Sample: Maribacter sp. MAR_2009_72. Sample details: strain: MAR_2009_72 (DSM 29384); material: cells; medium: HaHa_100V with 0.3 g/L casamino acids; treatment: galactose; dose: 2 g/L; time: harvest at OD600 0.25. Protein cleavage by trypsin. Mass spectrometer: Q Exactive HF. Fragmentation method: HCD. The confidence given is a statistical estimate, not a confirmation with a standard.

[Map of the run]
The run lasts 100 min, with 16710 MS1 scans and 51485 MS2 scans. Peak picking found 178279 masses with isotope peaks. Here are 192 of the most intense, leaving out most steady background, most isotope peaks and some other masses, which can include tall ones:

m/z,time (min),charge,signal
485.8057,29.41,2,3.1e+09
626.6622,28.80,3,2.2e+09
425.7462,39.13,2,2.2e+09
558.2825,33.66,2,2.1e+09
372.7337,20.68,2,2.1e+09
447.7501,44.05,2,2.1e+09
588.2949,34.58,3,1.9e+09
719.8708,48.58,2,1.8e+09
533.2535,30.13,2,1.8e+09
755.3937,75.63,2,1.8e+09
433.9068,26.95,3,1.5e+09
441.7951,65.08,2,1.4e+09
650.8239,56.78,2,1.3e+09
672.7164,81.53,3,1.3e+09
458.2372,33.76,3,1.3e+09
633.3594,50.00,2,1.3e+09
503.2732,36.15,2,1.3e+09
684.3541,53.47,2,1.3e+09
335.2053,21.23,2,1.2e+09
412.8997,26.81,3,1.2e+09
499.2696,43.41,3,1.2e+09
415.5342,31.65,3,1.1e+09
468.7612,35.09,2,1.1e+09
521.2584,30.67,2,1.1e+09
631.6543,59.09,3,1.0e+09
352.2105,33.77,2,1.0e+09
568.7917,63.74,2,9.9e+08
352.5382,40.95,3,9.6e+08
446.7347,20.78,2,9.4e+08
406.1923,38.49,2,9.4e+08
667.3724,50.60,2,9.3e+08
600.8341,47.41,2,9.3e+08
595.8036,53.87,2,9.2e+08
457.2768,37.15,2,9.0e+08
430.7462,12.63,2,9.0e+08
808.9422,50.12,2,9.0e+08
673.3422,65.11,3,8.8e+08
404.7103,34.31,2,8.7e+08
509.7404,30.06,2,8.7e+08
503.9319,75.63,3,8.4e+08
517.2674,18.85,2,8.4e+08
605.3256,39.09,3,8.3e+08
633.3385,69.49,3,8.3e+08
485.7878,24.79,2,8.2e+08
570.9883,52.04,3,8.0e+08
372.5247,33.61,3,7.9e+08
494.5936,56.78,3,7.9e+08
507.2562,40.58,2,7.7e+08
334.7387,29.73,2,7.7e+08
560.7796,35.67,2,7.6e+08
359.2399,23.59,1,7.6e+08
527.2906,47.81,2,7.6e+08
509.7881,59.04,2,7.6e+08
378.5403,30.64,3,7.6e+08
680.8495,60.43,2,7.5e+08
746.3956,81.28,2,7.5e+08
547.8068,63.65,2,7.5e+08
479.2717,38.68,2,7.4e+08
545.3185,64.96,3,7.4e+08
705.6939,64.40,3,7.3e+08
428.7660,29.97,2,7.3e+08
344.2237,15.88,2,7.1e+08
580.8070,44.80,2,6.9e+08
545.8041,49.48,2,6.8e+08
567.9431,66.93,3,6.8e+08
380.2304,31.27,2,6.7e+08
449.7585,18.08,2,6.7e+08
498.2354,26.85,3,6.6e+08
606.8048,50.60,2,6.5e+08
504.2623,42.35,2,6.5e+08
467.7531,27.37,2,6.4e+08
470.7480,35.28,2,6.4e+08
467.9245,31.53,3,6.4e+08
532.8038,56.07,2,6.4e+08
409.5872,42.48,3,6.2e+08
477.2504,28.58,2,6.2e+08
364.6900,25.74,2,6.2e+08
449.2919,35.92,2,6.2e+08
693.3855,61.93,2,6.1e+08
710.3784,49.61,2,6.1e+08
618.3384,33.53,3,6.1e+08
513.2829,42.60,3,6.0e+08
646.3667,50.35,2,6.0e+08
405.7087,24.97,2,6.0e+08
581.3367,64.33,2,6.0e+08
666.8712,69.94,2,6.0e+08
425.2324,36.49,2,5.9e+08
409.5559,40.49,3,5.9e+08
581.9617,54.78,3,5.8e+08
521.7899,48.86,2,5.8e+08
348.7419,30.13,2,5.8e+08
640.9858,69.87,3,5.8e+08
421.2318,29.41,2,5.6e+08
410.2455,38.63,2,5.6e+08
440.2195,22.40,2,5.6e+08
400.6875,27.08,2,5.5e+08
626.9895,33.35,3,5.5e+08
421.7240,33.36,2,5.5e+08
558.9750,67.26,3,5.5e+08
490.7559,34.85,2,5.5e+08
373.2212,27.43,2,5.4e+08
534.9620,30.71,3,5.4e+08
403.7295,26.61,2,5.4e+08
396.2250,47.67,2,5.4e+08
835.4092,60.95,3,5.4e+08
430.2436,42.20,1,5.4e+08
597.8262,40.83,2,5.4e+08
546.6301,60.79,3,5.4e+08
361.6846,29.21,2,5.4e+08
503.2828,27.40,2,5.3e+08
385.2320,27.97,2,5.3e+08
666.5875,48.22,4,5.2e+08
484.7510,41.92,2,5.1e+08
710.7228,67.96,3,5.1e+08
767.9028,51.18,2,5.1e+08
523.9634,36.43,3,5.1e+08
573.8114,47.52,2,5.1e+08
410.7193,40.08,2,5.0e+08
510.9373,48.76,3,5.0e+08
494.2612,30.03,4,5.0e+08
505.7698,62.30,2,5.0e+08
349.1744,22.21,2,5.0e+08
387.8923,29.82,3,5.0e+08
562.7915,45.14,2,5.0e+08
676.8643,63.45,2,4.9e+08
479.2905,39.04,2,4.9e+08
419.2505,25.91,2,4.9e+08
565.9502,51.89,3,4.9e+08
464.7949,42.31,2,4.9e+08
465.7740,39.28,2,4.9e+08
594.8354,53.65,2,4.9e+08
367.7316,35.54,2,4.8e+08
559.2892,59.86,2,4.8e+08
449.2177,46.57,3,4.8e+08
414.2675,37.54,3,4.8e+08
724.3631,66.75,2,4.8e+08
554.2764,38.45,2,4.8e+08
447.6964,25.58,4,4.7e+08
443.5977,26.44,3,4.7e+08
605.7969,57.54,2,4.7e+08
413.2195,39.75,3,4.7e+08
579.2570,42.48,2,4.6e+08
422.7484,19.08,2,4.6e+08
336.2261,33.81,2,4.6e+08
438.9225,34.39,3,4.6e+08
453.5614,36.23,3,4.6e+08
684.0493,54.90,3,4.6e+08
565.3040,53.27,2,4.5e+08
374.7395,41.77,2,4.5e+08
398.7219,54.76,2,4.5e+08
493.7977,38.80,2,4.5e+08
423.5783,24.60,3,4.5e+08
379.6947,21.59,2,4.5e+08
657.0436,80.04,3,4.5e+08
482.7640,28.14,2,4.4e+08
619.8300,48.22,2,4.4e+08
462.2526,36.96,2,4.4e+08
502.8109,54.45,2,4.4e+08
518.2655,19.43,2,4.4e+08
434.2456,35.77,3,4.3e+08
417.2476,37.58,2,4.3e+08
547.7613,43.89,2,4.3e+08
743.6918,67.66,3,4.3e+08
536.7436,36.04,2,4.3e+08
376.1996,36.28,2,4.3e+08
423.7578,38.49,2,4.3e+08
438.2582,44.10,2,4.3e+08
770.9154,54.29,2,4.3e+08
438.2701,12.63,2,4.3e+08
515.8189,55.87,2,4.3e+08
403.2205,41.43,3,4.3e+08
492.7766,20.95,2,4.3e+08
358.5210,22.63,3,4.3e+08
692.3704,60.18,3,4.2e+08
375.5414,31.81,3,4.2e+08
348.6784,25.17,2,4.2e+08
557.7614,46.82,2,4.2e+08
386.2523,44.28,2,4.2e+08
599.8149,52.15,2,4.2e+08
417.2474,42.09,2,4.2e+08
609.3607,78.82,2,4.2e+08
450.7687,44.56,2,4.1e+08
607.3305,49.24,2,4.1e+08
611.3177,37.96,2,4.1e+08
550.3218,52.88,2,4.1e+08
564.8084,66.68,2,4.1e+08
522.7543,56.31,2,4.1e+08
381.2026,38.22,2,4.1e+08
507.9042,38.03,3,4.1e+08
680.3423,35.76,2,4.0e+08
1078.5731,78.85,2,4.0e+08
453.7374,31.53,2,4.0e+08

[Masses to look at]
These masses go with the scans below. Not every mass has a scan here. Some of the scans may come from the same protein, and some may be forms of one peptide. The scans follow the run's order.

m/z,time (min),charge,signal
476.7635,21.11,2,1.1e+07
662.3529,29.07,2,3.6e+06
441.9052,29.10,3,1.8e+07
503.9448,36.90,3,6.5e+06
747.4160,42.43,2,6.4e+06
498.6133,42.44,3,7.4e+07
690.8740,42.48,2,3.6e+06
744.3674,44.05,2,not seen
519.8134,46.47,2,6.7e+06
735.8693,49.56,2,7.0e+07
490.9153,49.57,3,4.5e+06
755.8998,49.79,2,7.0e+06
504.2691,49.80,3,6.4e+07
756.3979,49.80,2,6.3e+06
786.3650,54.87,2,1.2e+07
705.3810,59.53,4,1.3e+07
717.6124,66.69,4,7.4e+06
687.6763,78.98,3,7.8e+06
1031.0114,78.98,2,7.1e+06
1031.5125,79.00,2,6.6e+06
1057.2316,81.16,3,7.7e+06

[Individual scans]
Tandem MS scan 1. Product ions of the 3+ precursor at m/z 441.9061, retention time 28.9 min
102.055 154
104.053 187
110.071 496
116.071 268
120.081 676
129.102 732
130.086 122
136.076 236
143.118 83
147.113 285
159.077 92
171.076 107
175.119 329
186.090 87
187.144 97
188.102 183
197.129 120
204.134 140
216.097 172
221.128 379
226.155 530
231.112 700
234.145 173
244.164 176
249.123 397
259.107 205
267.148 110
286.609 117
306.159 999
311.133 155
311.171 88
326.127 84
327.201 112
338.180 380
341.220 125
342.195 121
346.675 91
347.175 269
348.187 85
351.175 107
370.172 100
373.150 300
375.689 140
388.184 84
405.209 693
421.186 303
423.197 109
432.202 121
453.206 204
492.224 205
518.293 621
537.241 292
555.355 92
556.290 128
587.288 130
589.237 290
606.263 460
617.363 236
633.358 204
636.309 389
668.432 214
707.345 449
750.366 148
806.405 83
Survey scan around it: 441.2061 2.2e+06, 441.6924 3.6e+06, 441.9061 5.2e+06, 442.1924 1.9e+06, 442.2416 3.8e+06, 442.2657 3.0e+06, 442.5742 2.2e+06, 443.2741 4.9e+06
Candidate: NVHADVAVLGNSK
Estimated confidence: 0.99
Other candidates: none
Matched peaks:
110.071  imm H
129.102  y1-H2O
130.086  y1-NH3
147.113  y1
234.145  y2
341.220  int. AVLG
348.187  y3
351.175  b3
388.184  y4-NH3
405.209  y4
423.197  int. VHAD
518.293  y5
537.241  b5
617.363  y6
636.309  b6
707.345  b7

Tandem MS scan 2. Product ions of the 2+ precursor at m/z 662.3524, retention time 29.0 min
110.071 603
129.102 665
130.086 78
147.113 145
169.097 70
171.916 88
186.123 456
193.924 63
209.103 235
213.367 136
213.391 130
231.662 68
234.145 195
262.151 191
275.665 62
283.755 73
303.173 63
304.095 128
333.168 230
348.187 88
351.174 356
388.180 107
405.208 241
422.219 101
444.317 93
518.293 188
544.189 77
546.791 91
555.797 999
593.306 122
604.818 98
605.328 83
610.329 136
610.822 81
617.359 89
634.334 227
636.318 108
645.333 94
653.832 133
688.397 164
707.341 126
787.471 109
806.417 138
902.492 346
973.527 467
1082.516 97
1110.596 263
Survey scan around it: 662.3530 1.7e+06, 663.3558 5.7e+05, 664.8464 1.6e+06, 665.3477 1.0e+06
Same neutral mass as scan 1, in a different charge state and at about the same time. The peaks in common include that scan's b6, b7, y1, y2, y3, y4, y5 and y6.
Candidate: NVHADVAVLGNSK
Estimated confidence: 0.99
Other candidates: none
Matched peaks:
110.071  imm H
129.102  y1-H2O
130.086  y1-NH3
147.113  y1
186.123  a2
209.103  int. HA
234.145  y2
333.168  b3-H2O
348.187  y3
351.174  b3
388.180  y4-NH3
405.208  y4
422.219  b4
518.293  y5
546.791  y11-H2O++
555.797  y11++
605.328  y12++
617.359  y6
636.318  b6
653.832  p-NH3++
688.397  y7
707.341  b7
787.471  y8
806.417  b8
902.492  y9
973.527  y10
1110.596  y11

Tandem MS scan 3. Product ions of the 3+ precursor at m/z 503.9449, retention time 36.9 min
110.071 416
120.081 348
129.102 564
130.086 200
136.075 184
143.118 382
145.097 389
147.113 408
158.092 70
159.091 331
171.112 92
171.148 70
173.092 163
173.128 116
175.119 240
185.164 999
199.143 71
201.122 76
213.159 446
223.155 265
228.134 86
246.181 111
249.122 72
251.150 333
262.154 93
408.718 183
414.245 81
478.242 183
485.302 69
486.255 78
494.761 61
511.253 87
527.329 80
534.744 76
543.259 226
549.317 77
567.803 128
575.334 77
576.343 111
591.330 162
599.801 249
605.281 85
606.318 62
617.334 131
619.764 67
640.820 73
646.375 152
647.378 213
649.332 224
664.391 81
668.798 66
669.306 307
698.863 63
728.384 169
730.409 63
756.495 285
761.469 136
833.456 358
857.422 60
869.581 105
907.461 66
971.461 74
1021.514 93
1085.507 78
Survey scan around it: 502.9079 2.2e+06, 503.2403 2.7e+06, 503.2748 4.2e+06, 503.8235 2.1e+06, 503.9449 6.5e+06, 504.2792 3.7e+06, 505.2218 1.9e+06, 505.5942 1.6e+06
Candidate: IVVLNNEHLGM[+15.9949]VR
Estimated confidence: 0.99
Other candidates: none
Matched peaks:
110.071  imm H
158.092  y1-NH3
175.119  y1
185.164  a2
213.159  b2
414.245  y4-CH4SO
478.242  y4
527.329  y5-CH4SO
534.744  y9-NH3++
543.259  y9++
567.803  y10-CH4SO++
591.330  y5
599.801  y10++
617.334  y11-CH4SO++
640.820  y11-NH3++
649.332  y11++
698.863  y12++
728.384  y6
857.422  y7
971.461  y8
1021.514  y9-CH4SO
1085.507  y9

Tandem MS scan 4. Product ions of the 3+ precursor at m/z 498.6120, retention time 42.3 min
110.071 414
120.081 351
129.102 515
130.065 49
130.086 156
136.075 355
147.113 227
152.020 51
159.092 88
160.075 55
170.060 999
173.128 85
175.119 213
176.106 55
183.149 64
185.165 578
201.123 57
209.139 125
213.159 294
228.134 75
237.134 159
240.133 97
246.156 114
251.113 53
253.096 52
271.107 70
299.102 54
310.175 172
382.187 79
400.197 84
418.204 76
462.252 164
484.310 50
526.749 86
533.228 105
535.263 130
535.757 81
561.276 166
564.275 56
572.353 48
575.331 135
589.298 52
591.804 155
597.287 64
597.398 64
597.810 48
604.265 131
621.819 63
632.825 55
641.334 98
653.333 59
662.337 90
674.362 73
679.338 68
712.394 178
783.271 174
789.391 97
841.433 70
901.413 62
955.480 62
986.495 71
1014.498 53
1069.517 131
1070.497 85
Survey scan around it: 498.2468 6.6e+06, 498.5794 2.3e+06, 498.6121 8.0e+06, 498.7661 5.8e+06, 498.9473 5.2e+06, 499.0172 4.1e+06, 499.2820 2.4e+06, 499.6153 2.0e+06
Against scan 3, this peptide measures about 16.00 Da lighter. Shared peaks include scan 3's b2 and y1. Moved by the same mass: scan 3's y4 to 462.252, y5 to 575.331, y6 to 712.394, y7 to 841.433, y8 to 955.480.
Candidate: IVVLNNEHLGMVR
Estimated confidence: 0.99
Other candidates: none
Matched peaks:
110.071  imm H
175.119  y1
185.165  a2
213.159  b2
462.252  y4
526.749  y9-NH3++
535.263  y9++
575.331  y5
591.804  y10++
632.825  y11-NH3++
641.334  y11++
712.394  y6
841.433  y7
955.480  y8
1069.517  y9
Probable co-eluting peptide: HVYVQKPLTHDIWEAR [z=4] - b2 237.134, y2 246.156, b3 400.197, y4 561.276, y5 674.362, y6 789.391

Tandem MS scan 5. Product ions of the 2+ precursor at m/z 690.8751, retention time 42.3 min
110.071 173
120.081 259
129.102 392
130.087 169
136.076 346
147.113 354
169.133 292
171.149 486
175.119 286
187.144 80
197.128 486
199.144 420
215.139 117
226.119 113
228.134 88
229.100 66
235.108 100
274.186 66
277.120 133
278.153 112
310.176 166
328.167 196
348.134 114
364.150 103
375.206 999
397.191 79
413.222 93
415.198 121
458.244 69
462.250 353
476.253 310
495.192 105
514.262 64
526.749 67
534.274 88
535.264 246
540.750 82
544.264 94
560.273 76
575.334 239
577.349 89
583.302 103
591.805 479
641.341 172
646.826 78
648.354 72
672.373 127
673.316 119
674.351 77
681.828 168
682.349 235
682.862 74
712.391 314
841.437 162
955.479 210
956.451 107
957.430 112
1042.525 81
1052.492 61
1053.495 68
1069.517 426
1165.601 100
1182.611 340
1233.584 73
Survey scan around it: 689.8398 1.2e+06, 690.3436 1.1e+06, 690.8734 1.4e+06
Compared with scan 4, this peptide measures about 113.08 Da lighter. Recurring here: scan 4's y5, y6, y7, y8, y9, y9++, y10++ and y11++.
Candidate: VVLNNEHLGMVR
Estimated confidence: 0.99
Other candidates: none
Matched peaks:
110.071  imm H
171.149  a2
175.119  y1
199.144  b2
228.134  int. LN
274.186  y2
462.250  y4
495.192  int. NNEH
526.749  y9-NH3++
535.264  y9++
575.334  y5
591.805  y10++
641.341  y11++
712.391  y6
841.437  y7
955.479  y8
1052.492  y9-NH3
1053.495  y9-NH3 iso1
1069.517  y9
1182.611  y10

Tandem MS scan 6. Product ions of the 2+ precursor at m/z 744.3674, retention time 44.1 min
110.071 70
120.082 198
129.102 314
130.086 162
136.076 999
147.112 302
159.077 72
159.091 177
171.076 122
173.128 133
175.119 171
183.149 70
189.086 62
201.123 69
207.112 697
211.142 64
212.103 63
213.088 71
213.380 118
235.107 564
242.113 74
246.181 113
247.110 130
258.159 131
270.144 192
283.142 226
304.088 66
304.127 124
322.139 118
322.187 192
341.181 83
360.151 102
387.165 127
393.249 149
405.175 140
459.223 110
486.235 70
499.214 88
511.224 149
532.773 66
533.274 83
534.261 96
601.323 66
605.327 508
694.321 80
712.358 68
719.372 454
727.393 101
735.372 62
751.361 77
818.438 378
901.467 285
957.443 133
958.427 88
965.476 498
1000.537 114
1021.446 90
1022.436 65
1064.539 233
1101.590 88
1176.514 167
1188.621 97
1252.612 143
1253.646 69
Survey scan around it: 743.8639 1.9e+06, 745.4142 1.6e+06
Candidate: YASTVM[+15.9949]VNPDFVK isolated at M+1
Estimated confidence: 0.99
Other candidates: none
Matched peaks:
120.082  imm F
129.102  y1-H2O
130.086  y1-NH3
136.076  imm Y
147.112  y1
159.077  int. AS
171.076  int. ST-H2O
173.128  int. TV-CO
189.086  int. ST
201.123  int. TV
207.112  a2
212.103  int. NP
213.088  int. PD
235.107  b2
246.181  y2
247.110  int. VM[+15.9949]
304.127  b3-H2O
322.139  b3
393.249  y3
405.175  b4-H2O
459.223  int. PDFV
532.773  y9++
533.274  y9++ iso1
605.327  y5
719.372  y6
818.438  y7
965.476  y8
1064.539  y9
1101.590  y10-CH4SO
1188.621  y11-CH4SO
1252.612  y11

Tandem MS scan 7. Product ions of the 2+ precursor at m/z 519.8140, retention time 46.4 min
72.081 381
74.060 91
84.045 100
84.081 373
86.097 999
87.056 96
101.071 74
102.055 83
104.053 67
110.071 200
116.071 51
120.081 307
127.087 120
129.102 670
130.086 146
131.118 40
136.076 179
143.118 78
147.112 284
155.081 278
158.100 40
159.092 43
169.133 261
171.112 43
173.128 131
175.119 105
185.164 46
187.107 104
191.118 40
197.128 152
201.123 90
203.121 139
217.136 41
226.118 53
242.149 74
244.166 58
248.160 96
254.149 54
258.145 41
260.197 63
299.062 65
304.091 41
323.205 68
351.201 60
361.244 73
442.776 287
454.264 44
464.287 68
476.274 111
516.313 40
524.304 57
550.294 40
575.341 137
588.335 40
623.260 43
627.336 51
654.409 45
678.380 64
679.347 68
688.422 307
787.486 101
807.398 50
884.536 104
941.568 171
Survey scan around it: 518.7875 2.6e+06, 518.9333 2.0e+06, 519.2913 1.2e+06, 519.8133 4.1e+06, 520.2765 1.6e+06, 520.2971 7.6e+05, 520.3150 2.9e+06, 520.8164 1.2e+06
Candidate: PGPVLVDITK
Estimated confidence: 0.99
Other candidates: none
Matched peaks:
72.081  imm V
74.060  imm T
84.081  imm K-NH3
86.097  imm L/I
127.087  a2
129.102  y1-H2O
130.086  y1-NH3
147.112  y1
155.081  b2
169.133  int. PV-CO
197.128  int. PV
248.160  y2
254.149  int. GPV
323.205  a4
351.201  b4
361.244  y3
442.776  y8++
464.287  b5
476.274  y4
524.304  int. PVLVD
575.341  y5
678.380  b7
688.422  y6
787.486  y7
884.536  y8
941.568  y9

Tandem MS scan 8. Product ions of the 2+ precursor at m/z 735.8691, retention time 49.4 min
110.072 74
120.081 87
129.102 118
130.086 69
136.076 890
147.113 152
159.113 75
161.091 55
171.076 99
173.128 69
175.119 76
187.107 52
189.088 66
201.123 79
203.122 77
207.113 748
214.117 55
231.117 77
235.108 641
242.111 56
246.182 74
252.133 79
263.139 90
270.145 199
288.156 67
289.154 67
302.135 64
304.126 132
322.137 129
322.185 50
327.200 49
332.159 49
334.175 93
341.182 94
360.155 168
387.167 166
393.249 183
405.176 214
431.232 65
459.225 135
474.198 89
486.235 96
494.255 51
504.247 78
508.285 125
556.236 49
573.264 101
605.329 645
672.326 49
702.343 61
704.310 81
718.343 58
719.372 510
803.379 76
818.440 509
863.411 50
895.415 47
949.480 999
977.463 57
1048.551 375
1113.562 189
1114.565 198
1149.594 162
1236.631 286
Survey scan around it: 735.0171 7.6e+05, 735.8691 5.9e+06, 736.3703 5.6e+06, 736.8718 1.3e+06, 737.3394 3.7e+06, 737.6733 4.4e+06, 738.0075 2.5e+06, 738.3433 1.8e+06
Candidate: YASTVMVNPDFVK
Estimated confidence: 0.99
Other candidates: none
Matched peaks:
120.081  imm F
129.102  y1-H2O
130.086  y1-NH3
136.076  imm Y
147.113  y1
161.091  int. ST-CO
171.076  int. ST-H2O
173.128  int. TV-CO
189.088  int. ST
201.123  int. TV
203.122  int. VM-CO
207.113  a2
214.117  int. VN
231.117  int. VM
235.108  b2
246.182  y2
270.145  int. STV-H2O
288.156  int. STV
304.126  b3-H2O
322.137  b3
360.155  int. PDF
393.249  y3
405.176  b4-H2O
431.232  int. TVMV
459.225  int. PDFV
474.198  int. NPDF
504.247  b5-H2O
605.329  y5
702.343  y6-NH3
719.372  y6
818.440  y7
949.480  y8
1048.551  y9
1149.594  y10
1236.631  y11

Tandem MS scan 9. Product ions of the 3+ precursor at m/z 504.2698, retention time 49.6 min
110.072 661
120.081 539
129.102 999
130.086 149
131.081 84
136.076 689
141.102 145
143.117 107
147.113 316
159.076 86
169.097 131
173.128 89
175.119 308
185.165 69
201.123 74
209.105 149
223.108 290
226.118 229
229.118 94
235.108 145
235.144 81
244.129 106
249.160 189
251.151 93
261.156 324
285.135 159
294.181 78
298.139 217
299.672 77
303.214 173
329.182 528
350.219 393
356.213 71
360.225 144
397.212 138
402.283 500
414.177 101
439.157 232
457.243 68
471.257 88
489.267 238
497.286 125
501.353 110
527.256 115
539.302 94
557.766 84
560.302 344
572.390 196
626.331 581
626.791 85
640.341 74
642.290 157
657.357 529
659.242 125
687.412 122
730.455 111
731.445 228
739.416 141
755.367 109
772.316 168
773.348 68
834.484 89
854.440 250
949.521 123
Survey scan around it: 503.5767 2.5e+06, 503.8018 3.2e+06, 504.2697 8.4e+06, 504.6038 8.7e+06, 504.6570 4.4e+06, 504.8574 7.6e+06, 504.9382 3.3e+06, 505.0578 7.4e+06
Candidate: VIHFEIDPAEVNK
Estimated confidence: 0.99
Other candidates: none
Matched peaks:
110.072  imm H
120.081  imm F
129.102  y1-H2O
130.086  y1-NH3
131.081  y2++
141.102  int. PA-CO
147.113  y1
169.097  int. PA
185.165  a2
201.123  int. ID-CO
229.118  int. ID
244.129  y2-NH3
251.151  int. IH
261.156  y2
285.135  int. HF
298.139  int. PAE
329.182  y6++
350.219  b3
360.225  y3
414.177  int. HFE
471.257  y4-H2O
489.267  y4
497.286  b4
560.302  y5
626.331  b5
657.357  y6
739.416  b6
854.440  b7

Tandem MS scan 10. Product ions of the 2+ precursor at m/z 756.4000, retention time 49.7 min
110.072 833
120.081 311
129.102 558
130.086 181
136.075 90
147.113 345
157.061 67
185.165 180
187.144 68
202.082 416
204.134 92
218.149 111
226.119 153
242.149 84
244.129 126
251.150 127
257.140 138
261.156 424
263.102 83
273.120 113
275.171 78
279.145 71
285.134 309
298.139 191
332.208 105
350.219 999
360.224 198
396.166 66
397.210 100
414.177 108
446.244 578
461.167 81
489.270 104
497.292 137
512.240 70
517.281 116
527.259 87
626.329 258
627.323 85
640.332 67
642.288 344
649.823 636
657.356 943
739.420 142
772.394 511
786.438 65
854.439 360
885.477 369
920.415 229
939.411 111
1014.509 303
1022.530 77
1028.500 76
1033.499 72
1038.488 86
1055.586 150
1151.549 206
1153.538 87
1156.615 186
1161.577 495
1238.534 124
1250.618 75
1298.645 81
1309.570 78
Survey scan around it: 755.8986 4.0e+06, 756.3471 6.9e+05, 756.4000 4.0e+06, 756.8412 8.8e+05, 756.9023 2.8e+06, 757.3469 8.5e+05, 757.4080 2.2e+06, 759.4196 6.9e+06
Candidate: VIHFEIDPAEVNK isolated at M+1
Estimated confidence: 0.99
Other candidates: none
Matched peaks:
110.072  imm H
120.081  imm F
129.102  y1-H2O
130.086  y1-NH3
147.113  y1
185.165  a2
244.129  y2-NH3
251.150  int. IH
257.140  int. HF-CO
261.156  y2
285.134  int. HF
298.139  int. PAE
332.208  b3-H2O
350.219  b3
360.224  y3
396.166  int. HFE-H2O
397.210  int. IDPA
414.177  int. HFE
489.270  y4
497.292  b4
527.259  int. IHFE
626.329  b5
640.332  y6-NH3
649.823  y11++
657.356  y6
739.420  b6
772.394  y7
854.439  b7
885.477  y8
1014.509  y9
1022.530  b9
1161.577  y10
1298.645  y11

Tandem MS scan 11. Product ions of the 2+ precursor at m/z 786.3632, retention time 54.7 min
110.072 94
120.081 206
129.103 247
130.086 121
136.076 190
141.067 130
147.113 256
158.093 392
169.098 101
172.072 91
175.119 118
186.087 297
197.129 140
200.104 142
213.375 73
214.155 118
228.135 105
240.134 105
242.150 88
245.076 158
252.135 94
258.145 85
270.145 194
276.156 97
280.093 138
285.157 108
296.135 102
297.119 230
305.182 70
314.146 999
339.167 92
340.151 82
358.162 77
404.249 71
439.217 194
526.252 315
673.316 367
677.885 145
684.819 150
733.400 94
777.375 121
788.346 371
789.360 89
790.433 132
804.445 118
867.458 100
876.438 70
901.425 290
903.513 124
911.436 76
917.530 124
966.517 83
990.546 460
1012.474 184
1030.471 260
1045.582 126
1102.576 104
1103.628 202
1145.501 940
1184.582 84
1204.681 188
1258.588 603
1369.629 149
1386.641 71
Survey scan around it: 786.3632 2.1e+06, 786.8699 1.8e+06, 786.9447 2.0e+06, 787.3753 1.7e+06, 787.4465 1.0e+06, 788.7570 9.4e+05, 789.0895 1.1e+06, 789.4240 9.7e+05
Candidate: NAQIDELDFSYEK
Estimated confidence: 0.99
Other candidates: none
Matched peaks:
120.081  imm F
129.103  y1-H2O
130.086  y1-NH3
136.076  imm Y
147.113  y1
158.093  a2
186.087  b2
200.104  int. AQ
214.155  int. QI-CO
242.150  int. QI
245.076  int. DE
258.145  y2-H2O
276.156  y2
296.135  b3-H2O
297.119  b3-NH3
314.146  b3
340.151  int. IDE-H2O
358.162  int. IDE
439.217  y3
526.252  y4
673.316  y5
684.819  y11-H2O++
788.346  y6
901.425  y7
1012.474  y8-H2O
1030.471  y8
1145.501  y9
1258.588  y10
1369.629  y11-NH3
1386.641  y11

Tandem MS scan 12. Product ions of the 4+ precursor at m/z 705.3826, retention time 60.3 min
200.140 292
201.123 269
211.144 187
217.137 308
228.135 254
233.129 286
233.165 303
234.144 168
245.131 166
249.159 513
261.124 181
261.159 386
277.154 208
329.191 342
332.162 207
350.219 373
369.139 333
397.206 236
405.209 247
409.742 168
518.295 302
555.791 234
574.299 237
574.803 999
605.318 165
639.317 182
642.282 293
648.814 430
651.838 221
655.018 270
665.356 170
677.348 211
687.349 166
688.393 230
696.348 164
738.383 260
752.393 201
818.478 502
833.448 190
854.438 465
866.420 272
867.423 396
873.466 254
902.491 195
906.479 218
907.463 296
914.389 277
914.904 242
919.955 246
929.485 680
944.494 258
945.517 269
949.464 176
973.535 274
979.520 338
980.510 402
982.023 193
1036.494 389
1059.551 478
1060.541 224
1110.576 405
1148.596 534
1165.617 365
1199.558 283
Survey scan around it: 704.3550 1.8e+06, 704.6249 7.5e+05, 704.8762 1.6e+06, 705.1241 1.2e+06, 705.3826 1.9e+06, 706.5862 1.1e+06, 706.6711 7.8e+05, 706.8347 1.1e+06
Candidate: VIHFEIDPAEVN[+0.9840]KNVHADVAVLGNSK isolated at M+2
Estimated confidence: 0.40
Other candidates: VIHFEIDPAEVNKNVHADVAVLGNSK isolated at M+3 (0.25); VIHFEIDPAEVNKN[+0.9840]VHADVAVLGNSK isolated at M+2 (0.20)
Matched peaks, taking the likeliest candidate:
234.144  y2
350.219  b3
397.206  int. IDPA
405.209  y4
518.295  y5
555.791  y11++
655.018  y19+++
677.348  b18+++
688.393  y7
738.383  b13-H2O++
833.448  y16++
854.438  b7
902.491  y9
906.479  y25+++
949.464  b17-NH3++
973.535  y10
982.023  y19++
1110.576  y11

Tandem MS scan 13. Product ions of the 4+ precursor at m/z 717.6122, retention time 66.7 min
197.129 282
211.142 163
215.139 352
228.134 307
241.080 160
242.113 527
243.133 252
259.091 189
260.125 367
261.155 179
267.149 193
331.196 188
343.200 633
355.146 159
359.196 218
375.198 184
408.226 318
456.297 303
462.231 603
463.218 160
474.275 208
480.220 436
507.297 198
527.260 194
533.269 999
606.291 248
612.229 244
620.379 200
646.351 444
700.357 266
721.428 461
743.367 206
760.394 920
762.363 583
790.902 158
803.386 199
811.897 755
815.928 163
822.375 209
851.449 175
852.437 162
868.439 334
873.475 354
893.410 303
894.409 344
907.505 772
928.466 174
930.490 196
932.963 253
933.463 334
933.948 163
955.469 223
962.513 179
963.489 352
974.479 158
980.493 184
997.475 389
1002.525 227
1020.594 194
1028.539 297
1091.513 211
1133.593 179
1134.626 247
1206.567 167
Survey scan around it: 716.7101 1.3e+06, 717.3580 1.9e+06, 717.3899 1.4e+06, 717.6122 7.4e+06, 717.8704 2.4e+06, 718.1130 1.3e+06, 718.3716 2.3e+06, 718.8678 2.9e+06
Candidate: NDIHPTKEGLTMGEVIEEINLASNNK isolated at M+1
Estimated confidence: 0.90
Other candidates: none
Matched peaks:
261.155  y2
359.196  int. TKE
375.198  y3
462.231  y4
480.220  b4
533.269  y5
646.351  y6
743.367  y7-NH3
760.394  y7
762.363  b14++
803.386  b15-NH3++
811.897  b15++
868.439  b16++
873.475  y8
932.963  b17++
933.463  b17++ iso1
974.479  b9-H2O
997.475  b18++
1002.525  y9

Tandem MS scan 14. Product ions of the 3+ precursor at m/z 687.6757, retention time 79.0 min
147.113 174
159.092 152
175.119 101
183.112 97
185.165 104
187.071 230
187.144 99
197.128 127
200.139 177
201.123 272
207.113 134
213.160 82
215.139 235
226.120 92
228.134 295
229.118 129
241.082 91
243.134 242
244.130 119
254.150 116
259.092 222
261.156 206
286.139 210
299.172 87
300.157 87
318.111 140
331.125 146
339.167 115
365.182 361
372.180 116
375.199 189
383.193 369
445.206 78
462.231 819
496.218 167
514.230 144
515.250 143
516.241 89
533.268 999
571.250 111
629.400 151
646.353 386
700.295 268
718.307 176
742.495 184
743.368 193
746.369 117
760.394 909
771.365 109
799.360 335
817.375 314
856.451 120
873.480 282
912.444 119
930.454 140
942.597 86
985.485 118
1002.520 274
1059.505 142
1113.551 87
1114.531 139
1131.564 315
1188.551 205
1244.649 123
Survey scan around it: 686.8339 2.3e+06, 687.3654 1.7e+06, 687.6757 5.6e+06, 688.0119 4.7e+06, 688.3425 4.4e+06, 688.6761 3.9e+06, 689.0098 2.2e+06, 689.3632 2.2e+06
Candidate: EGLTMGEVIEEINLASNNK
Estimated confidence: 0.99
Other candidates: none
Matched peaks:
147.113  y1
185.165  int. VI-CO
187.071  b2
187.144  int. LT-CO
197.128  int. LT-H2O
200.139  int. IN-CO
201.123  int. EV-CO
213.160  int. VI
215.139  int. LT
228.134  int. IN
229.118  int. EV
241.082  int. EE-H2O
243.134  int. IE
244.130  y2-NH3
259.092  int. EE
261.156  y2
286.139  int. GEV
299.172  int. NLA
300.157  b3
318.111  int. MGE
372.180  int. IEE
375.199  y3
383.193  b4-H2O
445.206  y4-NH3
462.231  y4
514.230  b5-H2O
516.241  y5-NH3
533.268  y5
571.250  b6-H2O
646.353  y6
700.295  b7-H2O
718.307  b7
743.368  y7-NH3
760.394  y7
799.360  b8-H2O
817.375  b8
856.451  y8-NH3
873.480  y8
912.444  b9-H2O
930.454  b9
1002.520  y9
1059.505  b10
1113.551  y10-H2O
1114.531  y10-NH3
1131.564  y10
1188.551  b11
1244.649  y11

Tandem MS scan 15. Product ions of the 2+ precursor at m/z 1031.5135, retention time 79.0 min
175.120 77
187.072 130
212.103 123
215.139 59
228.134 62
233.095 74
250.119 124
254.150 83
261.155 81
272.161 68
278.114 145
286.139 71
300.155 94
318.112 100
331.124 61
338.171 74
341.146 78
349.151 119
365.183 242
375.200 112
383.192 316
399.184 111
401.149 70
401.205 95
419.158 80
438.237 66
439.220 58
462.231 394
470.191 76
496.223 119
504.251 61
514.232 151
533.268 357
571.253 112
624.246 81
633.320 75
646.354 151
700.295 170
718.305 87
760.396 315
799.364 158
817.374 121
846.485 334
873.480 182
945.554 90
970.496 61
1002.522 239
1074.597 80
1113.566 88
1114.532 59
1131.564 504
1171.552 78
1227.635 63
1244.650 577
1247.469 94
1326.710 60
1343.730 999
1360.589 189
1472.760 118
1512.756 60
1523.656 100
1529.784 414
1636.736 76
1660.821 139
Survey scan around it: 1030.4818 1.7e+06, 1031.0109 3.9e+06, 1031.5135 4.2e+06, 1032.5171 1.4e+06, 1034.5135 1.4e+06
Candidate: EGLTMGEVIEEINLASNNK isolated at M+1
Estimated confidence: 0.99
Other candidates: none
Matched peaks:
187.072  b2
215.139  int. LT
228.134  int. IN
233.095  int. TM
261.155  y2
272.161  a3
286.139  int. GEV
300.155  b3
318.112  int. MGE
375.200  y3
383.192  b4-H2O
401.205  b4
419.158  int. TMGE
462.231  y4
514.232  b5-H2O
533.268  y5
571.253  b6-H2O
646.354  y6
700.295  b7-H2O
718.305  b7
760.396  y7
799.364  b8-H2O
817.374  b8
873.480  y8
1002.522  y9
1114.532  y10-NH3
1131.564  y10
1244.650  y11
1472.760  y13
1512.756  y14-NH3
1529.784  y14
1660.821  y15

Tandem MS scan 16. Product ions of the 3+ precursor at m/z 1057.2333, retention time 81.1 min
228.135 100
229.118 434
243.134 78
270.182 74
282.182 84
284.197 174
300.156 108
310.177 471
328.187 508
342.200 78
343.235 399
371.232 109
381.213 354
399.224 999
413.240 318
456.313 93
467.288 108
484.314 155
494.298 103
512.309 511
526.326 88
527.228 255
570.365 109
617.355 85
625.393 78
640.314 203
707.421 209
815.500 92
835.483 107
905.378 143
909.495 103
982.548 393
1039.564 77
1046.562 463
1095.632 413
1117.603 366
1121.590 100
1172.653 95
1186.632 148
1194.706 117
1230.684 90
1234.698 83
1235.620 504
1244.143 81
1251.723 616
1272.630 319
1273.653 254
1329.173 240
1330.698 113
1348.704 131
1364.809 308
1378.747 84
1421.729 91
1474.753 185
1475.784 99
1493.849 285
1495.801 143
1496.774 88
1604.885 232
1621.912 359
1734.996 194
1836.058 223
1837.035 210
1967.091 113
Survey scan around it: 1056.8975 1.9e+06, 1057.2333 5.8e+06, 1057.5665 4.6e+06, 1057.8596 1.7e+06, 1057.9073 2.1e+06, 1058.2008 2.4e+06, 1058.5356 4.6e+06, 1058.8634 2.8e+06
Candidate: EVVAIIGDGGYQMTIQELGVIFQHNLPVK isolated at M+1
Estimated confidence: 0.70
Other candidates: EVVAIIGDGGYQMTIQELGVIFQHNIPVK isolated at M+1 (0.30)
Matched peaks, taking the likeliest candidate:
228.135  int. NL
229.118  b2
243.134  int. EL
270.182  int. VVA
284.197  int. VAI
300.156  int. ELG
310.177  b3-H2O
328.187  b3
343.235  y3
371.232  a4
381.213  b4-H2O
399.224  b4
484.314  a5
494.298  b5-H2O
512.309  b5
570.365  y5
625.393  b6
707.421  y6
835.483  y7
982.548  y8
1039.564  y18-NH3++
1095.632  y9
1186.632  y21++
1194.706  y10
1234.698  y11-NH3
1235.620  y22-NH3++
1244.143  y22++
1251.723  y11
1364.809  y12
1493.849  y13
1604.885  y14-NH3
1621.912  y14
1734.996  y15
1967.091  y17

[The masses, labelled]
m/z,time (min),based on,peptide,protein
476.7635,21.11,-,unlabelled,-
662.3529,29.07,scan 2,NVHADVAVLGNSK,Acetolactate synthase (A0A1H4R287)
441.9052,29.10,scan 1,NVHADVAVLGNSK,Acetolactate synthase (A0A1H4R287)
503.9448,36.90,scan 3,IVVLNNEHLGM[+15.9949]VR,Acetolactate synthase (A0A1H4R287)
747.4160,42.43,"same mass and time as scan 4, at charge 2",IVVLNNEHLGMVR,Acetolactate synthase (A0A1H4R287)
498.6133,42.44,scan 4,IVVLNNEHLGMVR,Acetolactate synthase (A0A1H4R287)
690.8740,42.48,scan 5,VVLNNEHLGMVR,Acetolactate synthase (A0A1H4R287)
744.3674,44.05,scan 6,YASTVM[+15.9949]VNPDFVK isolated at M+1,Acetolactate synthase (A0A1H4R287)
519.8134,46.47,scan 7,PGPVLVDITK,Acetolactate synthase (A0A1H4R287)
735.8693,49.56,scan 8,YASTVMVNPDFVK,Acetolactate synthase (A0A1H4R287)
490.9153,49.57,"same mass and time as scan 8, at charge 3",YASTVMVNPDFVK,Acetolactate synthase (A0A1H4R287)
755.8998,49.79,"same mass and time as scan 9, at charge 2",VIHFEIDPAEVNK,Acetolactate synthase (A0A1H4R287)
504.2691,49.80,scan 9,VIHFEIDPAEVNK,Acetolactate synthase (A0A1H4R287)
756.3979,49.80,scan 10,VIHFEIDPAEVNK isolated at M+1,Acetolactate synthase (A0A1H4R287)
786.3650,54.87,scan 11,NAQIDELDFSYEK,Acetolactate synthase (A0A1H4R287)
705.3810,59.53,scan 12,VIHFEIDPAEVN[+0.9840]KNVHADVAVLGNSK isolated at M+2 (uncertain),Acetolactate synthase (A0A1H4R287)
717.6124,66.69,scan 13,NDIHPTKEGLTMGEVIEEINLASNNK isolated at M+1,Acetolactate synthase (A0A1H4R287)
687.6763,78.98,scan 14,EGLTMGEVIEEINLASNNK,Acetolactate synthase (A0A1H4R287)
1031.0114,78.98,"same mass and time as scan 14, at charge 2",EGLTMGEVIEEINLASNNK,Acetolactate synthase (A0A1H4R287)
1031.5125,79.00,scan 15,EGLTMGEVIEEINLASNNK isolated at M+1,Acetolactate synthase (A0A1H4R287)
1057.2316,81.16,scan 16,EVVAIIGDGGYQMTIQELGVIFQHNLPVK isolated at M+1 (I or L uncertain),Acetolactate synthase (A0A1H4R287)

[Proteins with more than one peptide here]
- Scans 1, 2, 3, 4, 5, 6, 7, 8, 9, 10, 11, 12, 13, 14, 15 and 16: 11 peptides of Acetolactate synthase (SAMN05192540_2741, A0A1H4R287, Maribacter dokdonensis). These scans cover residues 170-192, 314-339, 375-400, 453-494 and 505-517 of its 577 residues.